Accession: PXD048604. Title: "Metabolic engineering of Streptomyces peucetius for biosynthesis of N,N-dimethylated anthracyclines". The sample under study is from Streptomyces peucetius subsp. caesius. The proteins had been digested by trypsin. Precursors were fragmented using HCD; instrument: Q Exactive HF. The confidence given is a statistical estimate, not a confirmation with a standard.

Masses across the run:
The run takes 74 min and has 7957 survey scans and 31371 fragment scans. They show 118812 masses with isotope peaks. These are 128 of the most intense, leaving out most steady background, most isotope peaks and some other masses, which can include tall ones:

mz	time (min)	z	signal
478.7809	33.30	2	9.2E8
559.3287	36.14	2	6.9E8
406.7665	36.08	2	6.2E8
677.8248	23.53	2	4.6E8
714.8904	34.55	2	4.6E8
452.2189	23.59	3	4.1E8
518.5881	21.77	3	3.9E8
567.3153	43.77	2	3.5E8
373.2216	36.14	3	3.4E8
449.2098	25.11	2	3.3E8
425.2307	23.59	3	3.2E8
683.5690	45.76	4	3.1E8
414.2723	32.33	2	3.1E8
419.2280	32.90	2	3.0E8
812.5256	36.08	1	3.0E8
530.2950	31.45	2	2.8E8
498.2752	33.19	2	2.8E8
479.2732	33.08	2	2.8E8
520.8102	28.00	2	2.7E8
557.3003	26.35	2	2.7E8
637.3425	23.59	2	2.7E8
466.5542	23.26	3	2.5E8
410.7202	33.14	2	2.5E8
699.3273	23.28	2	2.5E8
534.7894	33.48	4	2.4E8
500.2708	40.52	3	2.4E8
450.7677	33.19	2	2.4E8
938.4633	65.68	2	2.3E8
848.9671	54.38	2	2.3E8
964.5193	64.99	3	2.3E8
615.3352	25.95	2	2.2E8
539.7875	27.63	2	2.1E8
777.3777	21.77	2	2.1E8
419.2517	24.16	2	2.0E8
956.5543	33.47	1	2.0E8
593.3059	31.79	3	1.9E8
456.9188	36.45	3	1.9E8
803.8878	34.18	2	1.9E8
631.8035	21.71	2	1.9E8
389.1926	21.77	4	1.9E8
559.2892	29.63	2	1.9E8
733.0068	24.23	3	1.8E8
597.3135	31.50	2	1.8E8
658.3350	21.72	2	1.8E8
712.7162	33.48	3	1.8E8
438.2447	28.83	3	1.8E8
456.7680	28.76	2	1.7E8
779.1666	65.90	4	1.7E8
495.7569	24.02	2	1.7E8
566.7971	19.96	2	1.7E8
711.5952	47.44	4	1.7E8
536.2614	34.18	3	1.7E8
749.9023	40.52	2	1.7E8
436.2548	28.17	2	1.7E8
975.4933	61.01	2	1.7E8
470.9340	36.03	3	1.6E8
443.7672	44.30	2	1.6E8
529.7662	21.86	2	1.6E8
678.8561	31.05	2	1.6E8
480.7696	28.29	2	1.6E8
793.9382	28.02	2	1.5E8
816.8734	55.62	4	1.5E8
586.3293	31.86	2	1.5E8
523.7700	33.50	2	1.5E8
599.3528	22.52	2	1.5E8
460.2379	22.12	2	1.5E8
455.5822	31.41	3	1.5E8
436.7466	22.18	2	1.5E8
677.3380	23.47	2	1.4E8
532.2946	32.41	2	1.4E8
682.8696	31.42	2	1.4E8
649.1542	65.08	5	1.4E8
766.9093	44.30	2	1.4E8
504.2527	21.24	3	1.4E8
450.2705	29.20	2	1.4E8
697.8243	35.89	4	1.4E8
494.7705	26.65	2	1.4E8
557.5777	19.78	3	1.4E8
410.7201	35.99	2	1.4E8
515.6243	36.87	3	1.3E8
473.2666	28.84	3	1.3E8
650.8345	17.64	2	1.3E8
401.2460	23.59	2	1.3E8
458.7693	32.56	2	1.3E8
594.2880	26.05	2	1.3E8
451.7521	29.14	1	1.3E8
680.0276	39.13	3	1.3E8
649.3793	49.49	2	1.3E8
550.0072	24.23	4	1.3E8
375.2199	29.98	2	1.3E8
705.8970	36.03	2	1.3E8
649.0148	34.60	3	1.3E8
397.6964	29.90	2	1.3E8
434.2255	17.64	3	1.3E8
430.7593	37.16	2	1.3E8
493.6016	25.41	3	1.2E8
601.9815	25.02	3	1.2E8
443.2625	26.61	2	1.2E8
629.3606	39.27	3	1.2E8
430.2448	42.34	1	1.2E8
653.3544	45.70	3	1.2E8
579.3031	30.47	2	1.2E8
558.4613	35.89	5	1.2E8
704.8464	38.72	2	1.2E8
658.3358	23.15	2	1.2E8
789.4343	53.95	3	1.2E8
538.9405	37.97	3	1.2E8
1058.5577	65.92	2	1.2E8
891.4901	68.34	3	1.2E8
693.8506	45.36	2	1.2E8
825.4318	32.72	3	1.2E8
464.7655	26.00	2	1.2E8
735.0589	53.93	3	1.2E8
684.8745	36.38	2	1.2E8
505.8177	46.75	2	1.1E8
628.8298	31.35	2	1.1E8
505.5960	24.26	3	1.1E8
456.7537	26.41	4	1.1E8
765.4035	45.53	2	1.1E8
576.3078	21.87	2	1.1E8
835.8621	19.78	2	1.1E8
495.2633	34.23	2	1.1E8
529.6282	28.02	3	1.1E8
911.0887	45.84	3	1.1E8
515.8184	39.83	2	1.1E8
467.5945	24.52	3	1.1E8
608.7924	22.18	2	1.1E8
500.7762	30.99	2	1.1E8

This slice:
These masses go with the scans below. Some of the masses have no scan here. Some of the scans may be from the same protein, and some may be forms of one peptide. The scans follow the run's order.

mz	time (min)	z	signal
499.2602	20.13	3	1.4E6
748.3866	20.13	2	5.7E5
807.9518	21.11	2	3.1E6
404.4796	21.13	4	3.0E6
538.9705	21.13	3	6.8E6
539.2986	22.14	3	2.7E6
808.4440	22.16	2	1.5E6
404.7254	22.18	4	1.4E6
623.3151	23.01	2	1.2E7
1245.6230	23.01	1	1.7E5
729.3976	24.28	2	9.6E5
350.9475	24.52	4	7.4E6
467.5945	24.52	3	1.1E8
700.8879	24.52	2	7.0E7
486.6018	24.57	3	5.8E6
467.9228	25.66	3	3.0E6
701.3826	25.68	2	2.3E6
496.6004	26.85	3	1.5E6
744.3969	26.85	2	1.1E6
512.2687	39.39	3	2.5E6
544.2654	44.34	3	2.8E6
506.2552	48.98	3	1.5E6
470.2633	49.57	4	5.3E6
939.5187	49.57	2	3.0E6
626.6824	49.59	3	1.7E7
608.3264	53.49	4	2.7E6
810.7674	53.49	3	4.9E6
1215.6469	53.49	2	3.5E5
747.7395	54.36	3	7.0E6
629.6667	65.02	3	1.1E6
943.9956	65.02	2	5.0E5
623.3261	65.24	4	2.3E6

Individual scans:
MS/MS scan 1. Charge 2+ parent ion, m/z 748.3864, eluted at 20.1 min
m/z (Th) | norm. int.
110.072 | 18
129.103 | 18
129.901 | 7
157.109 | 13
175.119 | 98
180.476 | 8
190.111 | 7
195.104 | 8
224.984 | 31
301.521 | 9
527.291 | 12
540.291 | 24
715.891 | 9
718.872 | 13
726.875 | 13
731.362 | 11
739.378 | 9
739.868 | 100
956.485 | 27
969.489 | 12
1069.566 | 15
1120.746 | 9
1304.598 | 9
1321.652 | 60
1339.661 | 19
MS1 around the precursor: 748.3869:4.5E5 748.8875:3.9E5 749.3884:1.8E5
Assignments: y1 (175.12) | y4 (540.29) | y11 (1339.66) | b4 (527.29) | b8 (956.49) | b9 (1069.57) | b11 (1321.65) | y1-H2O (157.11) | precursor-H2O++ (739.38) | precursor-NH3++ (739.87) | Imm-H (110.07)
Likeliest peptide: RLQEQATELHDR
Confidence in the match: strong, 90%
Other possibilities: -

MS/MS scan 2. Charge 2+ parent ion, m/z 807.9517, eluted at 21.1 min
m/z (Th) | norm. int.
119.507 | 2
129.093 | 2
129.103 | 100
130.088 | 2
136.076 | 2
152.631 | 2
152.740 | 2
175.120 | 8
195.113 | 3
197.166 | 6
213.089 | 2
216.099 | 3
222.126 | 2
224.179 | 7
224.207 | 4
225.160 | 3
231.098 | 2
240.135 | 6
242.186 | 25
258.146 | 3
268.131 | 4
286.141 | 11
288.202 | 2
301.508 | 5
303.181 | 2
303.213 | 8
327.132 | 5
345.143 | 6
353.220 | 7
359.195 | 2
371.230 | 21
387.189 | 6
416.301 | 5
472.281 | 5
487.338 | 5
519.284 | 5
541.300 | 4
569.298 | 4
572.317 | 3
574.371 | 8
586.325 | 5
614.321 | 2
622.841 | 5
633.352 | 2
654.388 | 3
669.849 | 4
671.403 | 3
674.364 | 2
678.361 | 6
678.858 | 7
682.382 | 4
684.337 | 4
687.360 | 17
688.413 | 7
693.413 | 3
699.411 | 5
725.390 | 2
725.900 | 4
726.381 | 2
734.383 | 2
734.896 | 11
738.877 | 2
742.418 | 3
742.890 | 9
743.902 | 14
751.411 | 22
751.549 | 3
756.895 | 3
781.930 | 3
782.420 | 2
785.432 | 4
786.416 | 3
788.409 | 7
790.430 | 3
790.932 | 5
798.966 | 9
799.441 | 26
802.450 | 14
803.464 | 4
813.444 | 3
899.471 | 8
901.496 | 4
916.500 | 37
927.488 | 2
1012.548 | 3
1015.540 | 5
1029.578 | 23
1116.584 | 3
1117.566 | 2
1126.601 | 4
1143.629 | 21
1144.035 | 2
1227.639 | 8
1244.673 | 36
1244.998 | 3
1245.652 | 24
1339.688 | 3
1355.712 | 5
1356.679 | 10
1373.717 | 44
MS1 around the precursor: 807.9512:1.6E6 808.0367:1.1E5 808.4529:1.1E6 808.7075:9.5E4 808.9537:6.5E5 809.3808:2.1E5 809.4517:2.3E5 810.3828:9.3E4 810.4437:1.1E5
Assignments: y2 (303.21) | y3 (416.30) | y4 (487.34) | y5 (574.37) | y6 (688.41) | y7 (802.45) | y8 (916.50) | y9 (1029.58) | y10 (1143.63) | y10++ (572.32) | y11 (1244.67) | y11++ (622.84) | y12 (1373.72) | y12++ (687.36) | y13++ (751.41) | b2 (242.19) | b3 (371.23) | b4 (472.28) | b5 (586.33) | b6 (699.41) | b7 (813.44) | b8 (927.49) | b13++ (734.90) | y1-H2O (129.10) | y1-NH3 (130.09) | y7-NH3 (785.43) | y8-NH3 (899.47) | y9-NH3 (1012.55) | y10-NH3 (1126.60) | y11-NH3 (1227.64) | y11-NH3++ (614.32) | y12-H2O (1355.71) | y12-NH3 (1356.68) | y12-H2O++ (678.36) | y12-NH3++ (678.86) | y13-NH3++ (742.89) | b2-H2O (224.18) | b2-NH3 (225.16) | b3-H2O (353.22) | b5-NH3 (569.30) | b6-NH3 (682.38) | b13-H2O++ (725.90) | b13-NH3++ (726.38) | precursor-NH3++ (799.44) | int ET-H2O (213.09) | int TN (216.10) | int ET (231.10) | int KE-H2O (240.14) | int KE (258.15) | int ETN-H2O (327.13) | int ETN (345.14) | int KET (359.20)
Likeliest peptide: LKETNLNNNSALRK
Confidence in the match: very strong, 99%
Other possibilities: -
Source protein: Lysyl oxidase family protein (OGH68_17655, A0ABY6IB94)

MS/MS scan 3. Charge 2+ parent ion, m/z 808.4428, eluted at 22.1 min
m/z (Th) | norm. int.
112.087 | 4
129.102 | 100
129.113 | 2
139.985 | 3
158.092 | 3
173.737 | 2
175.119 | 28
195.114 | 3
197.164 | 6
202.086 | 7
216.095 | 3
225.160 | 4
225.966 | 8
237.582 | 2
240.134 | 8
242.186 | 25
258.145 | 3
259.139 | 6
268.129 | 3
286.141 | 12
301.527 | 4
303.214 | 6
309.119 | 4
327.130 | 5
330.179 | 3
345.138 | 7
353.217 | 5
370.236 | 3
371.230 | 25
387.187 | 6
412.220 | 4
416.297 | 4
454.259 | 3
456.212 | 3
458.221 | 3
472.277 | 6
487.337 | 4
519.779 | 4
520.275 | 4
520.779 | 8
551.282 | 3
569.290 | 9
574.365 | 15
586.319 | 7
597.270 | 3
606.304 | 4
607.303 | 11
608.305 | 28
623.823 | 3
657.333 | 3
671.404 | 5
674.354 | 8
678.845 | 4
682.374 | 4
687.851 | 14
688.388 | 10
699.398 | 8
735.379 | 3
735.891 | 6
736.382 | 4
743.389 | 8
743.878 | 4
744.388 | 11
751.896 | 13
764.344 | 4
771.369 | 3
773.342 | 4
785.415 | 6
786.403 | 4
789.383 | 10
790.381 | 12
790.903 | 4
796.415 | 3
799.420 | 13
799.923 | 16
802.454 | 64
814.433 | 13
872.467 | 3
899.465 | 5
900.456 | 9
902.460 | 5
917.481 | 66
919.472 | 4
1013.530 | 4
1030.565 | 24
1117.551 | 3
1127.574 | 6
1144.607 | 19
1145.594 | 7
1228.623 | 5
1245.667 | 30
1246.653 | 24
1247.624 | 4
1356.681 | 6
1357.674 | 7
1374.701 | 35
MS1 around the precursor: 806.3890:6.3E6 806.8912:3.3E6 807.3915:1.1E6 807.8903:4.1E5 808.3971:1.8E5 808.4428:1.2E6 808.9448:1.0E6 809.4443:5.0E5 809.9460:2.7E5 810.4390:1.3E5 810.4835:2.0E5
Compared with scan 2, this peptide measures about 0.98 Da heavier. Recurring here: that scan's b4, b5, b6, y2, y3, y4, y5 and y7. Moved by the same mass, divided by the ion's charge: that scan's b7 to 814.43, b13++ to 735.38, y8 to 917.48, y9 to 1030.57, y10 to 1144.61.
Assignments: y2 (303.21) | y3 (416.30) | y4 (487.34) | y5 (574.37) | y7 (802.45) | y8 (917.48) | y9 (1030.57) | y10 (1144.61) | y11 (1245.67) | y12 (1374.70) | y12++ (687.85) | y13++ (751.90) | b2 (242.19) | b3 (371.23) | b4 (472.28) | b5 (586.32) | b6 (699.40) | b7 (814.43) | b12++ (657.33) | b13++ (735.38) | y1-H2O (129.10) | y7-NH3 (785.42) | y8-H2O (899.47) | y8-NH3 (900.46) | y9-NH3 (1013.53) | y10-NH3 (1127.57) | y11-NH3 (1228.62) | y12-H2O (1356.68) | y12-NH3 (1357.67) | y12-H2O++ (678.85) | y13-NH3++ (743.39) | b2-NH3 (225.16) | b3-H2O (353.22) | b4-H2O (454.26) | b5-NH3 (569.29) | b6-NH3 (682.37) | b7-H2O (796.42) | a6 (671.40) | precursor-NH3++ (799.92) | int KE-H2O (240.13) | int KE (258.15) | int ETN-H2O (327.13) | int ETN (345.14) | Imm-R-NH3 (112.09) | Imm-R (129.11)
Likeliest peptide: LKETNLN[+0.9840]NNSALRK
Confidence in the match: very strong, 99%
Other possibilities: -
Source protein: Lysyl oxidase family protein (OGH68_17655, A0ABY6IB94)

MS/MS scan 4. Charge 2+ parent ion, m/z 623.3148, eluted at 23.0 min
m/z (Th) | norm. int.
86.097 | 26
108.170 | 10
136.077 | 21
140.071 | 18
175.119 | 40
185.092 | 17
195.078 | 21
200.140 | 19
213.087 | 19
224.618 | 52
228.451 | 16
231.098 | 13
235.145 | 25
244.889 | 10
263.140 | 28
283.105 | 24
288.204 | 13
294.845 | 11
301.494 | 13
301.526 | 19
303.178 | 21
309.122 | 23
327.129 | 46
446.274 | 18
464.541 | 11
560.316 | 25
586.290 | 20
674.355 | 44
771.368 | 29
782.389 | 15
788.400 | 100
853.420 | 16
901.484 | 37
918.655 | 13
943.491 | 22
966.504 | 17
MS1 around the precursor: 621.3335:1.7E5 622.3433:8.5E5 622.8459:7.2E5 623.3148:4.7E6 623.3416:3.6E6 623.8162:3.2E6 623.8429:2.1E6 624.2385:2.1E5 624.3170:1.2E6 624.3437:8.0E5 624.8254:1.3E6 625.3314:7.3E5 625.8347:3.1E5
Assignments: y1 (175.12) | y2 (288.20) | y4 (446.27) | y5 (560.32) | y6 (674.36) | y7 (788.40) | y8 (901.48) | b2 (231.10) | y7-NH3 (771.37) | b2-H2O (213.09) | b3-H2O (327.13) | Imm-L/I (86.10)
Likeliest peptide: ETNLNNNSALR
Confidence in the match: very strong, 99%
Other possibilities: -
Source protein: Lysyl oxidase family protein (OGH68_17655, A0ABY6IB94)

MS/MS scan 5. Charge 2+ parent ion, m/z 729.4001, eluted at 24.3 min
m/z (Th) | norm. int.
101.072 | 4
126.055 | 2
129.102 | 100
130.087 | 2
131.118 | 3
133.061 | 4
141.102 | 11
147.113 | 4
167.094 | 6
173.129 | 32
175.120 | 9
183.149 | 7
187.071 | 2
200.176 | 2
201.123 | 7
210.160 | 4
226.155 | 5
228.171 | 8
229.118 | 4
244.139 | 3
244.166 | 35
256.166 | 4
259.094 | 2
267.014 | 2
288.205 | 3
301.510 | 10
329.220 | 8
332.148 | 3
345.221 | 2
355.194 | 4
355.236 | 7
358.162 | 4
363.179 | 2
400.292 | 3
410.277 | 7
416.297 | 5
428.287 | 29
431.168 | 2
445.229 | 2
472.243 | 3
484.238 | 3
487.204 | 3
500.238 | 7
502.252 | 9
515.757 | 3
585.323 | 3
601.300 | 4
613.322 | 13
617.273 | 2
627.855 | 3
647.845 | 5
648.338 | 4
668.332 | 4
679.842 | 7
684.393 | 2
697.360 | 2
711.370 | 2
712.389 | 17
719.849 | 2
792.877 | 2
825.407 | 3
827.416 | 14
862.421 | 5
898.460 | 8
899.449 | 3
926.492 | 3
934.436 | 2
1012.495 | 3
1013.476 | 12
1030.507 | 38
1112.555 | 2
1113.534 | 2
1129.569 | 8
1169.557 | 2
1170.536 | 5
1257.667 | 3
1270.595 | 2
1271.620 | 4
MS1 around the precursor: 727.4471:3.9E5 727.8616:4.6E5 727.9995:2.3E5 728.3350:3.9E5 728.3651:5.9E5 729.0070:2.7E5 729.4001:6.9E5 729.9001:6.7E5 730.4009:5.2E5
Assignments: y1 (133.06) | y6 (668.33) | y7 (862.42) | y9 (1030.51) | y9++ (515.76) | y10 (1129.57) | y11 (1257.67) | b2 (201.12) | b3 (329.22) | b4 (428.29) | b11++ (627.86) | y2-NH3 (187.07) | y9-H2O (1012.50) | y9-NH3 (1013.48) | y10-NH3 (1112.56) | b4-H2O (410.28) | a2 (173.13) | a4 (400.29) | int PAH[+57.0215] (363.18) | int H[+57.0215]HL (445.23) | int PAH[+57.0215]H (500.24) | int PAH[+57.0215]HL (613.32) | int PAH[+57.0215]HLV (712.39)
Likeliest peptide: TVKVPAH[+57.0215]HLVDAN
Confidence in the match: moderate, 70%
Other possibilities: none of these [very weak, 30%]
Source protein: Lysyl oxidase family protein (OGH68_17655, A0ABY6IB94), if the peptide is right

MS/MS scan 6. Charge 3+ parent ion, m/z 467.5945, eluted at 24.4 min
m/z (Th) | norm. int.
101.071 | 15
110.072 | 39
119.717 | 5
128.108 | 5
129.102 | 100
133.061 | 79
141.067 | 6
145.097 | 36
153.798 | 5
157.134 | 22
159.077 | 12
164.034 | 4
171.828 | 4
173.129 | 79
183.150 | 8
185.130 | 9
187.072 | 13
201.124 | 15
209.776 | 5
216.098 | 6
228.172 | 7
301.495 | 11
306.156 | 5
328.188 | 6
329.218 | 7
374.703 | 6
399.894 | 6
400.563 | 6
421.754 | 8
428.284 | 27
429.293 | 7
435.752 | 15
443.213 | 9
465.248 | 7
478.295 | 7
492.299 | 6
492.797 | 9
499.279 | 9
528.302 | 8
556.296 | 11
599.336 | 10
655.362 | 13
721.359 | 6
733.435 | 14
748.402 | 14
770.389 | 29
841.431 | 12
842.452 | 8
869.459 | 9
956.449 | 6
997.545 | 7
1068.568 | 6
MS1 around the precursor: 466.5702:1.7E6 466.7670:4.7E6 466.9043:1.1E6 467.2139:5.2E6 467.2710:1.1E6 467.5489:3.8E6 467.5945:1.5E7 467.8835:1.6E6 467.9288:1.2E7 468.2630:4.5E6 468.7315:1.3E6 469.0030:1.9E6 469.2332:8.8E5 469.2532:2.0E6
Assignments: y1 (133.06) | b2 (201.12) | b3 (329.22) | b4 (428.28) | b7 (733.44) | b8++ (435.75) | b9++ (492.30) | b11++ (599.34) | y2-NH3 (187.07) | y9-NH3 (956.45) | a2 (173.13) | int PAH (306.16) | int LVD (328.19) | int PAHH (443.21) | int HLVD (465.25) | int PAHHL (556.30) | Imm-H (110.07)
Likeliest peptide: TVKVPAHHLVDAN
Confidence in the match: very strong, 99%
Other possibilities: -
Source protein: Lysyl oxidase family protein (OGH68_17655, A0ABY6IB94)

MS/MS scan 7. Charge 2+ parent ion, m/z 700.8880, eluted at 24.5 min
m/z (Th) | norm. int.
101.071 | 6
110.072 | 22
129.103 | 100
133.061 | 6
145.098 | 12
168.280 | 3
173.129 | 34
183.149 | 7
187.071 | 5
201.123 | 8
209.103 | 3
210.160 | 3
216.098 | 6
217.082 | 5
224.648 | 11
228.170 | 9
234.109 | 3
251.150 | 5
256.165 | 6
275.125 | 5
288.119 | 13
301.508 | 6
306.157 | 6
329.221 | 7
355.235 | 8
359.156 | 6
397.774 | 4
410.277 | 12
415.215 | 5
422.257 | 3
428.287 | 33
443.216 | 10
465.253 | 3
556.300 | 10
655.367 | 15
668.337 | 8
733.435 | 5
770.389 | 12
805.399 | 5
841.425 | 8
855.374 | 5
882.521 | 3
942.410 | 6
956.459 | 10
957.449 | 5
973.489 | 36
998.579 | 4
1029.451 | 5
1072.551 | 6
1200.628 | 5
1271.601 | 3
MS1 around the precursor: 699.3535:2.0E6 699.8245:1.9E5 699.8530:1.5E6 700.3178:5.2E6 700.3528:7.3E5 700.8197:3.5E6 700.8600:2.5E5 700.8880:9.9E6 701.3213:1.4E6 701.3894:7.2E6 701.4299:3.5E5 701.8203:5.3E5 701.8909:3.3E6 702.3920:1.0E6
The same neutral mass as scan 6, in a different charge state and at about the same time. The peaks in common include scan 6's b2, b3, b4, b7 and y1.
Assignments: y1 (133.06) | y6 (668.34) | y7 (805.40) | y9 (973.49) | y10 (1072.55) | y11 (1200.63) | b2 (201.12) | b3 (329.22) | b4 (428.29) | b7 (733.44) | y2-NH3 (187.07) | y9-NH3 (956.46) | b4-H2O (410.28) | a2 (173.13) | int PAH (306.16) | int PAHH (443.22) | int PAHHL (556.30) | int PAHHLV (655.37) | Imm-H (110.07)
Likeliest peptide: TVKVPAHHLVDAN
Confidence in the match: very strong, 99%
Other possibilities: -
Source protein: Lysyl oxidase family protein (OGH68_17655, A0ABY6IB94)
Probably co-isolated: TADAVSHFEAHQS [z=2] - y2 (234.11) | b3 (288.12) | b4 (359.16) | y7 (855.37) | y8 (942.41)

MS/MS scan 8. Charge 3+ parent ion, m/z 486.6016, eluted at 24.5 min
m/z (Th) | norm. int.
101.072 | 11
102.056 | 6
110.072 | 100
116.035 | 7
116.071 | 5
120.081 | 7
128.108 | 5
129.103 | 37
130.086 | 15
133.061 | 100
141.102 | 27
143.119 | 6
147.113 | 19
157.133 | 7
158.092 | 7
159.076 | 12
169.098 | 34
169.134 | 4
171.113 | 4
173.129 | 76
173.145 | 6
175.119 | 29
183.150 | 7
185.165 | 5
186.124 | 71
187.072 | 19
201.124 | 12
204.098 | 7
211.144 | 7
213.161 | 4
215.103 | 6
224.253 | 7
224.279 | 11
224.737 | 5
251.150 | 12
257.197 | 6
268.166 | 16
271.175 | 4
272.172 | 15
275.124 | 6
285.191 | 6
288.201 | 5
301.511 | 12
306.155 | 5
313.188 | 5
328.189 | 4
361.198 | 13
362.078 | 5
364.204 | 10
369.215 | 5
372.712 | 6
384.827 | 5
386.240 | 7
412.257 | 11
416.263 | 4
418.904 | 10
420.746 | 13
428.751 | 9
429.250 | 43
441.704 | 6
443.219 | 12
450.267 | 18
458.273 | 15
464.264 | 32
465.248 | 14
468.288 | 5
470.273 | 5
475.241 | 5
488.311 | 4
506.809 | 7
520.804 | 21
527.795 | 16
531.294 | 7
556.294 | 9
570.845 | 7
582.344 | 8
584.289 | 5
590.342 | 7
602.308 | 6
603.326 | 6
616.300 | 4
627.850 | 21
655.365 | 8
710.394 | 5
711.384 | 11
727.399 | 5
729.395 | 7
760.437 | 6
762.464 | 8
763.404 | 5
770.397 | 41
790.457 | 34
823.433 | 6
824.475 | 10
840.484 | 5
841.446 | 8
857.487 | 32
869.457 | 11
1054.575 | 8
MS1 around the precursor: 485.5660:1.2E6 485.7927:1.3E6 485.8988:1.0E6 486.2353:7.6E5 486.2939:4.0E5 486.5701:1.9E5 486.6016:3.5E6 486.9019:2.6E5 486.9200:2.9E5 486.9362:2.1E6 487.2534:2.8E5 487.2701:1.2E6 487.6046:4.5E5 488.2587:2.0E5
Assignments: y1 (133.06) | y2 (204.10) | b1 (159.08) | b3 (386.24) | b7 (790.46) | b8++ (464.26) | b9++ (520.80) | b11++ (627.85) | y1-NH3 (116.04) | y2-NH3 (187.07) | b3-NH3 (369.22) | a7 (762.46) | precursor++ (729.40) | int VPA (268.17) | int PAH (306.16) | int LVD (328.19) | int HLVD (465.25) | int PAHHLV (655.37) | Imm-H (110.07)
Likeliest peptide: [+57.0215]-TVKVPAHHLVDAN
Confidence in the match: weak, 40%
Other possibilities: TVK[+57.0215]VPAHHLVDAN [very weak, 30%]; none of these [very weak, 30%]
Source protein: Lysyl oxidase family protein (OGH68_17655, A0ABY6IB94), if the peptide is right

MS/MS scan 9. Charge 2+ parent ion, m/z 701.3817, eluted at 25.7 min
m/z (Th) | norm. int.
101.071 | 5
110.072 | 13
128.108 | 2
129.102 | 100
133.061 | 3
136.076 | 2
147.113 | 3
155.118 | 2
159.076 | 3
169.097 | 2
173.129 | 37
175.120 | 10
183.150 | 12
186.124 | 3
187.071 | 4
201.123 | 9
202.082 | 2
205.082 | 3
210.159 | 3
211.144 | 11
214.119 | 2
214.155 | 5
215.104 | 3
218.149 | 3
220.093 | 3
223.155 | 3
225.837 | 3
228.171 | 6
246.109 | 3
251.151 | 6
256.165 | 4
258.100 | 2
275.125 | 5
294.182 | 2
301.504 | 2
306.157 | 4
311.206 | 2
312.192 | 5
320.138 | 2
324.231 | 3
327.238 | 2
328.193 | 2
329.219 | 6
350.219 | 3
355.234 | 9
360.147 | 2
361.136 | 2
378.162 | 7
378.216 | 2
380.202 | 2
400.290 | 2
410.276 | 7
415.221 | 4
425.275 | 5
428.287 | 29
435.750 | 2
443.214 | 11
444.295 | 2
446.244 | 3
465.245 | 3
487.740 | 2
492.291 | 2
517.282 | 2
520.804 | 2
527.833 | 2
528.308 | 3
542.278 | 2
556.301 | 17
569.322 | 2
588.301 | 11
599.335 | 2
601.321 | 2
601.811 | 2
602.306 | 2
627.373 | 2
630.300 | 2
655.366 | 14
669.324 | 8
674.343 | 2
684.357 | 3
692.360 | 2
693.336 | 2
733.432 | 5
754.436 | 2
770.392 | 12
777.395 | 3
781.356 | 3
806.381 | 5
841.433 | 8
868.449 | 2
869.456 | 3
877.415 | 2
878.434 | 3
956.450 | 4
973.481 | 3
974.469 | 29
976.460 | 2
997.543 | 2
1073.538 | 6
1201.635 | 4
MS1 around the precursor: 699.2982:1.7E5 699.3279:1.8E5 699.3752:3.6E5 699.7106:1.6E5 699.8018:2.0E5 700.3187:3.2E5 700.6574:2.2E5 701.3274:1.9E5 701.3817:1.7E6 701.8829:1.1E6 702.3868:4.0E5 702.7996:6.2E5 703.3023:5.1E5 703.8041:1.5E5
Against scan 6, this peptide measures about 0.99 Da heavier. The peaks in common include scan 6's b2, b3, b4, b7, b8++, b9++ and b11++.
Assignments: y2 (205.08) | y6 (669.32) | y7 (806.38) | y8 (877.42) | y9 (974.47) | y9++ (487.74) | y10 (1073.54) | y11 (1201.64) | y11++ (601.32) | b2 (201.12) | b3 (329.22) | b4 (428.29) | b7 (733.43) | b8++ (435.75) | b9++ (492.29) | b11++ (599.34) | y2-H2O (187.07) | y9-H2O (956.45) | b3-H2O (311.21) | b3-NH3 (312.19) | b4-H2O (410.28) | a2 (173.13) | a4 (400.29) | int PAH (306.16) | int VKV (327.24) | int HLV (350.22) | int PAHH (443.21) | int HLVD (465.25) | int PAHHL (556.30) | int PAHHLV (655.37) | Imm-H (110.07)
Likeliest peptide: TVKVPAHHLVDAN[+0.9840]
Confidence in the match: strong, 95%
Other possibilities: -
Source protein: Lysyl oxidase family protein (OGH68_17655, A0ABY6IB94)

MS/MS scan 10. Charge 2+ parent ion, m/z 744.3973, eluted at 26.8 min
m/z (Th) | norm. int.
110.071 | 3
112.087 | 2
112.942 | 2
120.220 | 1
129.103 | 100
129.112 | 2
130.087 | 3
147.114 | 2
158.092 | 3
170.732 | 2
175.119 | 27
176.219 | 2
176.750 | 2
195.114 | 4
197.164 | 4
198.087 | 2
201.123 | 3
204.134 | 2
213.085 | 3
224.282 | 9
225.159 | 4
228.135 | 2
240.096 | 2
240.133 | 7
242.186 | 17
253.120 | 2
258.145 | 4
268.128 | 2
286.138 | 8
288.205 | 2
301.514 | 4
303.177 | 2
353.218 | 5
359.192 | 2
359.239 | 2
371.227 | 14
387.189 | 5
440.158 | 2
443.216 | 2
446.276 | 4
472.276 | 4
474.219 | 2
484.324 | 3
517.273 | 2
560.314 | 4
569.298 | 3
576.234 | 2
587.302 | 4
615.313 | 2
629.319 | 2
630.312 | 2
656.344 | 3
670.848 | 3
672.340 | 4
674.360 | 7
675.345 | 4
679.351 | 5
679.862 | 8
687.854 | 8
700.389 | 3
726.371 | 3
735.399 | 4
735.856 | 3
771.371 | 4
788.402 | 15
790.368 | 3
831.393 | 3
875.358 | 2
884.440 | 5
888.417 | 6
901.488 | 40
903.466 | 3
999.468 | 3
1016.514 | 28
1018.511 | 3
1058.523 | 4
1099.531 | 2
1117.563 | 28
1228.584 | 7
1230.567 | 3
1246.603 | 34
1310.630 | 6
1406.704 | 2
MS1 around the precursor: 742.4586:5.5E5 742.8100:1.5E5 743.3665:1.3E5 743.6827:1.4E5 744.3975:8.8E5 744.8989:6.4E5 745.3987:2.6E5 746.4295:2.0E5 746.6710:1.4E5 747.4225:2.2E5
Relative to scan 3, the neutral mass is about 128.09 Da lighter. The peaks in common include scan 3's b2, b3 and b4. Shifted by that mass: that scan's y2 to 175.12 (y1 here), y3 to 288.21 (y2 here), y4 to 359.24 (y3 here), y5 to 446.28 (y4 here), y7 to 674.36 (y6 here).
Assignments: y1 (175.12) | y2 (288.21) | y3 (359.24) | y4 (446.28) | y5 (560.31) | y6 (674.36) | y7 (788.40) | y8 (901.49) | y9 (1016.51) | y10 (1117.56) | y11 (1246.60) | y12++ (687.85) | b2 (242.19) | b3 (371.23) | b4 (472.28) | b5 (587.30) | b6 (700.39) | y1-NH3 (158.09) | y6-H2O (656.34) | y7-NH3 (771.37) | y11-H2O (1228.58) | b2-NH3 (225.16) | b3-H2O (353.22) | b5-H2O (569.30) | precursor-H2O++ (735.40) | int LN (228.14) | int KE-H2O (240.13) | int KE (258.15) | int KET (359.19) | int KETN[+0.9840] (474.22) | Imm-R-NH3 (112.09)
Likeliest peptide: LKETN[+0.9840]LNNNSALR
Confidence in the match: very strong, 99%
Other possibilities: -
Source protein: Lysyl oxidase family protein (OGH68_17655, A0ABY6IB94)

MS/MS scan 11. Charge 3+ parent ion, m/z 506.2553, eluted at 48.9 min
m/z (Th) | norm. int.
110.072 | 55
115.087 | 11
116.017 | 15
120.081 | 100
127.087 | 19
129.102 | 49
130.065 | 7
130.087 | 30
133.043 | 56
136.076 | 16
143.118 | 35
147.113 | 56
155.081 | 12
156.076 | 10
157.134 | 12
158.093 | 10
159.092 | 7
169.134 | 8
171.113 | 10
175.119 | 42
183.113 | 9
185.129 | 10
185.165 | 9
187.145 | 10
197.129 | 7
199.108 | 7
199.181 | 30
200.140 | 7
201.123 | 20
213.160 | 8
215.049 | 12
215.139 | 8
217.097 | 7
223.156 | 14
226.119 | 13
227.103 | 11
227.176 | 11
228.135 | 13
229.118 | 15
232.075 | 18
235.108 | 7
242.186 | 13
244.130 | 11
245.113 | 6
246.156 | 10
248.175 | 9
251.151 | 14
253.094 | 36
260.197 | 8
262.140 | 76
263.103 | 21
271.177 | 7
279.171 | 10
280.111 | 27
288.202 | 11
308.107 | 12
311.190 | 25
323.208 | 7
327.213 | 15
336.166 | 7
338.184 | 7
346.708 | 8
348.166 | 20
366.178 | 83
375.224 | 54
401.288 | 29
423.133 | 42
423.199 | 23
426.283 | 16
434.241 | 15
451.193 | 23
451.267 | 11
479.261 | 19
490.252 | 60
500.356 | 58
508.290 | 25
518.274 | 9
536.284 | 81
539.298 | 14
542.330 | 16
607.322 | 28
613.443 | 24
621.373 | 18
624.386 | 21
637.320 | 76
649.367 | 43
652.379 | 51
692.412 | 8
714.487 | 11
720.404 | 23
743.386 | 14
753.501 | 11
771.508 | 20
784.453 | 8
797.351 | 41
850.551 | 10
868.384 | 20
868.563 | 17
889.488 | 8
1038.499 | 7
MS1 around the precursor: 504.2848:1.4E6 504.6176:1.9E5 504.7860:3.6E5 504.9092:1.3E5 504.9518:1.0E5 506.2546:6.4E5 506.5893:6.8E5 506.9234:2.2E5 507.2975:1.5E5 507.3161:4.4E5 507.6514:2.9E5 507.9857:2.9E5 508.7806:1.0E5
Assignments: y1 (147.11) | y2 (262.14) | y3 (375.22) | y4 (490.25) | y5 (637.32) | y6 (797.35) | y7 (868.38) | y9 (1038.50) | b2 (229.12) | b3 (366.18) | b4 (479.26) | b5 (536.28) | b6 (649.37) | b7 (720.40) | y1-H2O (129.10) | y1-NH3 (130.09) | y2-H2O (244.13) | y2-NH3 (245.11) | b3-H2O (348.17) | b5-H2O (518.27) | a2 (201.12) | a3 (338.18) | a4 (451.27) | a5 (508.29) | a6 (621.37) | a7 (692.41) | int IG-CO (143.12) | int IA-CO (157.13) | int IG (171.11) | int IA (185.13) | int HI-CO (223.16) | int AC[+57.0215] (232.08) | int FD-CO (235.11) | int HI (251.15) | int DH (253.09) | int FD (263.10) | int C[+57.0215]F-CO (280.11) | int C[+57.0215]F (308.11) | int C[+57.0215]FD (423.13) | int DHIG (423.20) | Imm-H (110.07) | Imm-F (120.08) | Imm-C(cam) (133.04)
Likeliest peptide: IDHIGIAC[+57.0215]FDLDK
Confidence in the match: very strong, 99%
Other possibilities: -

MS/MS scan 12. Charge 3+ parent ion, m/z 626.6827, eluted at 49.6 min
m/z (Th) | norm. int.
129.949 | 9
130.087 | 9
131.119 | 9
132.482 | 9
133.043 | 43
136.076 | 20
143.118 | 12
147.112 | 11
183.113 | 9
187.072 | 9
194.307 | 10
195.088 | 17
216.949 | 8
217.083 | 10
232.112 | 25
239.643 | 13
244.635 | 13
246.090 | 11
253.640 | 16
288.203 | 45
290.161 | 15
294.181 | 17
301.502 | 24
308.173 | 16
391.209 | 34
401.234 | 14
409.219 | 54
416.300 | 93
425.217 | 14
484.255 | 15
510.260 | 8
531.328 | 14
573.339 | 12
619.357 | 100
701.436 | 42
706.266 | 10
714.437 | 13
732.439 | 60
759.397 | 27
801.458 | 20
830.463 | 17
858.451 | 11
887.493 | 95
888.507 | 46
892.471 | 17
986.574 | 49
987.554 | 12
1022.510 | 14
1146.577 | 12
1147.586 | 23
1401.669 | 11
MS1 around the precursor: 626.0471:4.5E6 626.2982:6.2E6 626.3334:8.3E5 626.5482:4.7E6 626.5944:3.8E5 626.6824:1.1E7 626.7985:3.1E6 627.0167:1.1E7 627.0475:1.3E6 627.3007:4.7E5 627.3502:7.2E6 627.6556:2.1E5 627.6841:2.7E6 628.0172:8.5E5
Assignments: y1 (147.11) | y3 (416.30) | y4 (531.33) | y6 (701.44) | y7 (830.46) | y8 (887.49) | y9 (986.57) | y10 (1146.58) | b2 (195.09) | b3 (308.17) | b4 (409.22) | b5++ (253.64) | b6 (619.36) | b7 (732.44) | b8 (892.47) | y1-NH3 (130.09) | b3-H2O (290.16) | b4-H2O (391.21) | b5-H2O++ (244.64) | b7-H2O (714.44) | int GE (187.07) | Imm-C(cam) (133.04)
Likeliest peptide: HGLTPILC[+57.0215]VGEGLDIRK
Confidence in the match: very strong, 99%
Other possibilities: -

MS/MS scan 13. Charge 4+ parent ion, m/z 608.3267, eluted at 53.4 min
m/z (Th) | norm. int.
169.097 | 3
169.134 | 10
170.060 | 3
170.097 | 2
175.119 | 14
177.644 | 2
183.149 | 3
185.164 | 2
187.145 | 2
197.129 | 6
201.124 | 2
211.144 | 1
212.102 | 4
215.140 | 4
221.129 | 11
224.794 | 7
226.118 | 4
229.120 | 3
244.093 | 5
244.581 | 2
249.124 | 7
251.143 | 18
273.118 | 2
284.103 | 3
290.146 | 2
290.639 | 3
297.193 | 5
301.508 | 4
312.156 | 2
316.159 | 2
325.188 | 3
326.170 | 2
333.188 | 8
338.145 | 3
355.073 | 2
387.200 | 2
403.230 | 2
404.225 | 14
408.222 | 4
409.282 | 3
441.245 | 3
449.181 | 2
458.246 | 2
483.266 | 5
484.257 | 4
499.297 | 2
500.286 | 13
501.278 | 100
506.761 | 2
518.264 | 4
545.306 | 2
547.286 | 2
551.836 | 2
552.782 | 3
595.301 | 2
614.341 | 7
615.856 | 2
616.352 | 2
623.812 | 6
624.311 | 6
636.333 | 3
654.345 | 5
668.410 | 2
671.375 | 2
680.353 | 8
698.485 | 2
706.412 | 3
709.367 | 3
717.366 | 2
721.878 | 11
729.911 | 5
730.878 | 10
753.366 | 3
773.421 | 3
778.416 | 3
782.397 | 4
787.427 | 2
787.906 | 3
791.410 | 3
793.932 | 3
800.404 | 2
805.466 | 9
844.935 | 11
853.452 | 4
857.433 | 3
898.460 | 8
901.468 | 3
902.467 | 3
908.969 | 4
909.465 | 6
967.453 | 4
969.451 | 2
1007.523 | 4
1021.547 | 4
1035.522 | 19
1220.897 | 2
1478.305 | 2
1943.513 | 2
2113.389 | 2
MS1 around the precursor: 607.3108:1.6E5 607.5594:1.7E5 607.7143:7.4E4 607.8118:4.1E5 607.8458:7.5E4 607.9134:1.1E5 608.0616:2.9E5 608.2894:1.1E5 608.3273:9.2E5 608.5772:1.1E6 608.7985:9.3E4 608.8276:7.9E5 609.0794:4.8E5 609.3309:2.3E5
Assignments: y1 (175.12) | y3 (333.19) | y4 (404.23) | y5 (501.28) | y5++ (251.14) | b8 (898.46) | b9 (1035.52) | b9++ (518.26) | b11++ (595.30) | b12++ (623.81) | b13++ (680.35) | b14++ (730.88) | b15++ (787.43) | b16++ (844.94) | b17++ (908.97) | y3-NH3 (316.16) | y4-NH3 (387.20) | y5-H2O (483.27) | y5-NH3 (484.26) | b14-H2O++ (721.88) | b15-H2O++ (778.42) | a9 (1007.52) | int PA (169.10) | int LP-CO (183.15) | int LT-CO (187.15) | int LT-H2O (197.13) | int DI-CO (201.12) | int LP (211.14) | int PGG (212.10) | int LT (215.14) | int PAG (226.12) | int DI (229.12) | int DQ (244.09) | int PGGL (325.19) | b12++ 13C (624.31) | b17++ 13C (909.47)
Likeliest peptide: DDIRDALVHPGGLTLDQLPAGTR
Confidence in the match: very strong, 99%
Other possibilities: -

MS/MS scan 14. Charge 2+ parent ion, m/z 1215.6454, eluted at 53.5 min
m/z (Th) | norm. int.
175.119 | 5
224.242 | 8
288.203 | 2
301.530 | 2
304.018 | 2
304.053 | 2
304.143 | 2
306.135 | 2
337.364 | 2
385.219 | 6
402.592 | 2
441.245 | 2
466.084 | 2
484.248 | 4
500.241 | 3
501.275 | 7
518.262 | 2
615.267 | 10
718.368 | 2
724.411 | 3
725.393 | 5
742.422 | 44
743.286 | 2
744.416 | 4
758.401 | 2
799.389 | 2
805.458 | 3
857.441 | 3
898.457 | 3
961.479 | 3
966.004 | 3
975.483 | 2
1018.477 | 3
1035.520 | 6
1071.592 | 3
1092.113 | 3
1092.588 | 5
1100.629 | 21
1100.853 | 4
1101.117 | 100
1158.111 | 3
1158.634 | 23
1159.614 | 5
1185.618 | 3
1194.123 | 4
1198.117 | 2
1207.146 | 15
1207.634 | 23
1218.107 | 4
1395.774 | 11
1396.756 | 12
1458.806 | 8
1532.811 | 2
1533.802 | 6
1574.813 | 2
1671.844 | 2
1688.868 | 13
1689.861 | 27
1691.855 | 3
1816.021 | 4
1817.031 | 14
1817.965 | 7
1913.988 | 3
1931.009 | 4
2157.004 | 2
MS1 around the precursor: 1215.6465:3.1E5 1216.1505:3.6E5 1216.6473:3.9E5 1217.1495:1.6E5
The same neutral mass as scan 13, in a different charge state and at about the same time. Shared peaks include that scan's b8, b9, y1 and y5.
Assignments: y1 (175.12) | y5 (501.28) | y7 (742.42) | y8 (857.44) | y10 (1071.59) | y14 (1395.77) | y15 (1532.81) | y18 (1816.02) | y19 (1931.01) | y19++ (966.00) | y21++ (1100.63) | y22++ (1158.11) | b4 (500.24) | b5 (615.27) | b7 (799.39) | b8 (898.46) | b9 (1035.52) | b16 (1688.87) | y5-NH3 (484.25) | y7-H2O (724.41) | y7-NH3 (725.39) | y15-NH3++ (758.40) | y19-NH3 (1913.99) | y21-NH3++ (1092.11) | b9-NH3 (1018.48) | b16-NH3 (1671.84) | precursor-NH3++ (1207.15) | int DIR (385.22)
Likeliest peptide: DDIRDALVHPGGLTLDQLPAGTR
Confidence in the match: very strong, 99%
Other possibilities: -

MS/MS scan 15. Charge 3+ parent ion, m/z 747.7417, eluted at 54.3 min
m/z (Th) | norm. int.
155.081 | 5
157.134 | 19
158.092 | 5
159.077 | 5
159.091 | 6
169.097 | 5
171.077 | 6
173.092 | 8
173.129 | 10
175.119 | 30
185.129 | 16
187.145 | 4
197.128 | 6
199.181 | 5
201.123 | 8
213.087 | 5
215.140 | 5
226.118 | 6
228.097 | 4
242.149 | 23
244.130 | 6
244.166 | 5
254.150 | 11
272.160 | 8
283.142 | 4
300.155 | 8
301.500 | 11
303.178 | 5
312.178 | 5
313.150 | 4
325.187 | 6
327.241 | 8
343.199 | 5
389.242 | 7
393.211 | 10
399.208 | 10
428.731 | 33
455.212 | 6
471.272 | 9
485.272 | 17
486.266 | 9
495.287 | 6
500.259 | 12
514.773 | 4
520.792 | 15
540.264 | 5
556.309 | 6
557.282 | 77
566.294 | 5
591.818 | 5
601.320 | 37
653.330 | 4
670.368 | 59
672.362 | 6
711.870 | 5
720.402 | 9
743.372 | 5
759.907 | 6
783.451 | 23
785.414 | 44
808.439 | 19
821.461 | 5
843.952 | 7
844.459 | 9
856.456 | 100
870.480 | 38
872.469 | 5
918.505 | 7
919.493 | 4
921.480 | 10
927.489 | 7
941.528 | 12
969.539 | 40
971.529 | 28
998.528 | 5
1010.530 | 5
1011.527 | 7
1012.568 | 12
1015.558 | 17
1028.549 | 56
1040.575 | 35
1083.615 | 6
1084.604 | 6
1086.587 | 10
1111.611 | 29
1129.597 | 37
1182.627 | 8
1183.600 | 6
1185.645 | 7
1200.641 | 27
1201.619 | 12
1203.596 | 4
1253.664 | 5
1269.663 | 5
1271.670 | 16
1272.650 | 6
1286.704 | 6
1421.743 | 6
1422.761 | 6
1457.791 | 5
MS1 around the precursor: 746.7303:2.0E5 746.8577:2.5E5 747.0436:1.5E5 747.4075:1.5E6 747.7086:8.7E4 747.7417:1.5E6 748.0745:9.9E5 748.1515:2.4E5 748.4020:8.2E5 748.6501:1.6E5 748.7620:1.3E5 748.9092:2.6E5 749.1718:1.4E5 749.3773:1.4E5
Assignments: y1 (175.12) | y2 (312.18) | y3 (399.21) | y4 (500.26) | y5 (557.28) | y6 (670.37) | y7 (783.45) | y8 (870.48) | y9 (971.53) | y10 (1028.55) | y10++ (514.77) | y11 (1129.60) | y12 (1200.64) | y13 (1271.67) | b4 (486.27) | b7 (785.41) | b7++ (393.21) | b8 (856.46) | b8++ (428.73) | b9 (969.54) | b9++ (485.27) | b10 (1040.58) | b10++ (520.79) | b11 (1111.61) | b11++ (556.31) | y1-NH3 (158.09) | y10-H2O (1010.53) | y10-NH3 (1011.53) | y12-H2O (1182.63) | y12-NH3 (1183.60) | y12-H2O++ (591.82) | y13-H2O (1253.66) | a11 (1083.62) | int AT-H2O (155.08) | int AL-CO (157.13) | int TG (159.08) | int AT (173.09) | int SL-CO (173.13) | int AL (185.13) | int SL (201.12) | int AAT-H2O (226.12) | int AAT (244.13) | int LGT-H2O (254.15) | int LGT (272.16) | int ALD (300.16)
Likeliest peptide: VRTEALDALAATGTSLLGTSHR selected as M+1
Confidence in the match: strong, 90%
Other possibilities: -
Source protein: Phosphoserine aminotransferase (serC, A0ABY6I9B9)

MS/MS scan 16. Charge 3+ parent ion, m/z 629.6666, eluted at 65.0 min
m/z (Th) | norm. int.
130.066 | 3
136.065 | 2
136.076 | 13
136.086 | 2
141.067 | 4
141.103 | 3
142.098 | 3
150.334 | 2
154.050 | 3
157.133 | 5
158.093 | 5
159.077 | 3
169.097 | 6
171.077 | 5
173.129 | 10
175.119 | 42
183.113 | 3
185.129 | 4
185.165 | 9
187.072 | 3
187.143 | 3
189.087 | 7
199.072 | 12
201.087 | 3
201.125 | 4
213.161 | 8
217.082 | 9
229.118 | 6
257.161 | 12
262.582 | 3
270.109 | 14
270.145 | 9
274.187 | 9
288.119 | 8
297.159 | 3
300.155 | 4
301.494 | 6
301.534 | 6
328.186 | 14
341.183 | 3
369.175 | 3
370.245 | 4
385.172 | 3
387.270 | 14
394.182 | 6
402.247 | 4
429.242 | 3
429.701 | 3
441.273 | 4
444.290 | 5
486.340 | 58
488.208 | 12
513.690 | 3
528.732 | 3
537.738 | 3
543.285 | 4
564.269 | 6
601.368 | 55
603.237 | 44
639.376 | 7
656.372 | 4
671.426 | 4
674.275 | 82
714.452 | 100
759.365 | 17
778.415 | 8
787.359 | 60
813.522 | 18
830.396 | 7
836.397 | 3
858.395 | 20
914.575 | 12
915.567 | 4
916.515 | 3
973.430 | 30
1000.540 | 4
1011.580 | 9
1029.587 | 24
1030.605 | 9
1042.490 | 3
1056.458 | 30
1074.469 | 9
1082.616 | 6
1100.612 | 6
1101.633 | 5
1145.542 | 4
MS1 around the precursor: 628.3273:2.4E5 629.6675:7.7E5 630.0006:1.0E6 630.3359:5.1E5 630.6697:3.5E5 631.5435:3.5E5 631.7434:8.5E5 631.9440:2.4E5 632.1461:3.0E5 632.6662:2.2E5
Assignments: y1 (175.12) | y2 (274.19) | y3 (387.27) | y4 (486.34) | y5 (601.37) | y6 (714.45) | y7 (813.52) | y8 (914.58) | y9 (1029.59) | b4 (488.21) | b5 (603.24) | b6 (674.28) | b7 (787.36) | b7++ (394.18) | b8 (858.40) | b8++ (429.70) | b9 (973.43) | b10 (1074.47) | b10++ (537.74) | y1-NH3 (158.09) | y2-NH3 (257.16) | y3-NH3 (370.25) | y9-H2O (1011.58) | y10-H2O (1082.62) | b10-H2O (1056.46) | b10-H2O++ (528.73) | a7 (759.37) | a8 (830.40) | int AL-CO (157.13) | int DA-CO (159.08) | int TV-CO (173.13) | int TV-H2O (183.11) | int AL (185.13) | int VL-CO (185.17) | int DA (187.07) | int SE-CO (189.09) | int SE-H2O (199.07) | int TV (201.13) | int VL (213.16) | int SE (217.08) | int LD (229.12) | int ADT-H2O (270.11) | int ADT (288.12) | int DAL (300.16) | int VLD (328.19) | int LDVI (441.27)
Likeliest peptide: RSEDDALADTVLDVIVR
Confidence in the match: very strong, 99%
Other possibilities: -

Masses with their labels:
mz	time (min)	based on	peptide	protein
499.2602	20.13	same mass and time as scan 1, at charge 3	RLQEQATELHDR	-
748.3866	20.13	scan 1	RLQEQATELHDR	-
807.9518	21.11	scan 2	LKETNLNNNSALRK	Lysyl oxidase family protein (A0ABY6IB94)
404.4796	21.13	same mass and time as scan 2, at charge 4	LKETNLNNNSALRK	Lysyl oxidase family protein (A0ABY6IB94)
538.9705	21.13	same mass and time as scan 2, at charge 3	LKETNLNNNSALRK	Lysyl oxidase family protein (A0ABY6IB94)
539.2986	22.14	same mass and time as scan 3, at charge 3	LKETNLN[+0.9840]NNSALRK	Lysyl oxidase family protein (A0ABY6IB94)
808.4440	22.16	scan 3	LKETNLN[+0.9840]NNSALRK	Lysyl oxidase family protein (A0ABY6IB94)
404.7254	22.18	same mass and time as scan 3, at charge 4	LKETNLN[+0.9840]NNSALRK	Lysyl oxidase family protein (A0ABY6IB94)
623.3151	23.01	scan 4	ETNLNNNSALR	Lysyl oxidase family protein (A0ABY6IB94)
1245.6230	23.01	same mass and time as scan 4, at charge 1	ETNLNNNSALR	Lysyl oxidase family protein (A0ABY6IB94)
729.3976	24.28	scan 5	TVKVPAH[+57.0215]HLVDAN (uncertain)	Lysyl oxidase family protein (A0ABY6IB94), if the peptide is right
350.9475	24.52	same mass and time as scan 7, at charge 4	TVKVPAHHLVDAN	Lysyl oxidase family protein (A0ABY6IB94)
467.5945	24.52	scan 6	TVKVPAHHLVDAN	Lysyl oxidase family protein (A0ABY6IB94)
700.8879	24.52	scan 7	TVKVPAHHLVDAN	Lysyl oxidase family protein (A0ABY6IB94)
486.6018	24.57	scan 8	[+57.0215]-TVKVPAHHLVDAN (only a guess)	Lysyl oxidase family protein (A0ABY6IB94), if the peptide is right
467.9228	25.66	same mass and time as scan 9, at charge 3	TVKVPAHHLVDAN[+0.9840]	Lysyl oxidase family protein (A0ABY6IB94)
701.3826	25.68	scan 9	TVKVPAHHLVDAN[+0.9840]	Lysyl oxidase family protein (A0ABY6IB94)
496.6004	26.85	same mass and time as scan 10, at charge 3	LKETN[+0.9840]LNNNSALR	Lysyl oxidase family protein (A0ABY6IB94)
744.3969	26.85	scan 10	LKETN[+0.9840]LNNNSALR	Lysyl oxidase family protein (A0ABY6IB94)
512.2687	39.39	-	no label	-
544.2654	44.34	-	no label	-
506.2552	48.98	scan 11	IDHIGIAC[+57.0215]FDLDK	-
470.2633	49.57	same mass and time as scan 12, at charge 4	HGLTPILC[+57.0215]VGEGLDIRK	-
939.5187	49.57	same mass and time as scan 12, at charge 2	HGLTPILC[+57.0215]VGEGLDIRK	-
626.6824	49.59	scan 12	HGLTPILC[+57.0215]VGEGLDIRK	-
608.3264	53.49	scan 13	DDIRDALVHPGGLTLDQLPAGTR	-
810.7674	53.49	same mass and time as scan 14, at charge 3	DDIRDALVHPGGLTLDQLPAGTR	-
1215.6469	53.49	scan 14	DDIRDALVHPGGLTLDQLPAGTR	-
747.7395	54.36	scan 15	VRTEALDALAATGTSLLGTSHR selected as M+1	serC
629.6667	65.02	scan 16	RSEDDALADTVLDVIVR	-
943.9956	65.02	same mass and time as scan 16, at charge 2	RSEDDALADTVLDVIVR	-
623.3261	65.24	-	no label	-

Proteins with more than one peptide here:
- Scans 2, 3, 4, 6, 7, 9 and 10: 4 peptides of Lysyl oxidase family protein (OGH68_17655, A0ABY6IB94). These scans cover residues 540-553 and 564-576 of its 576 residues. Scans 5 and 8 may belong here too.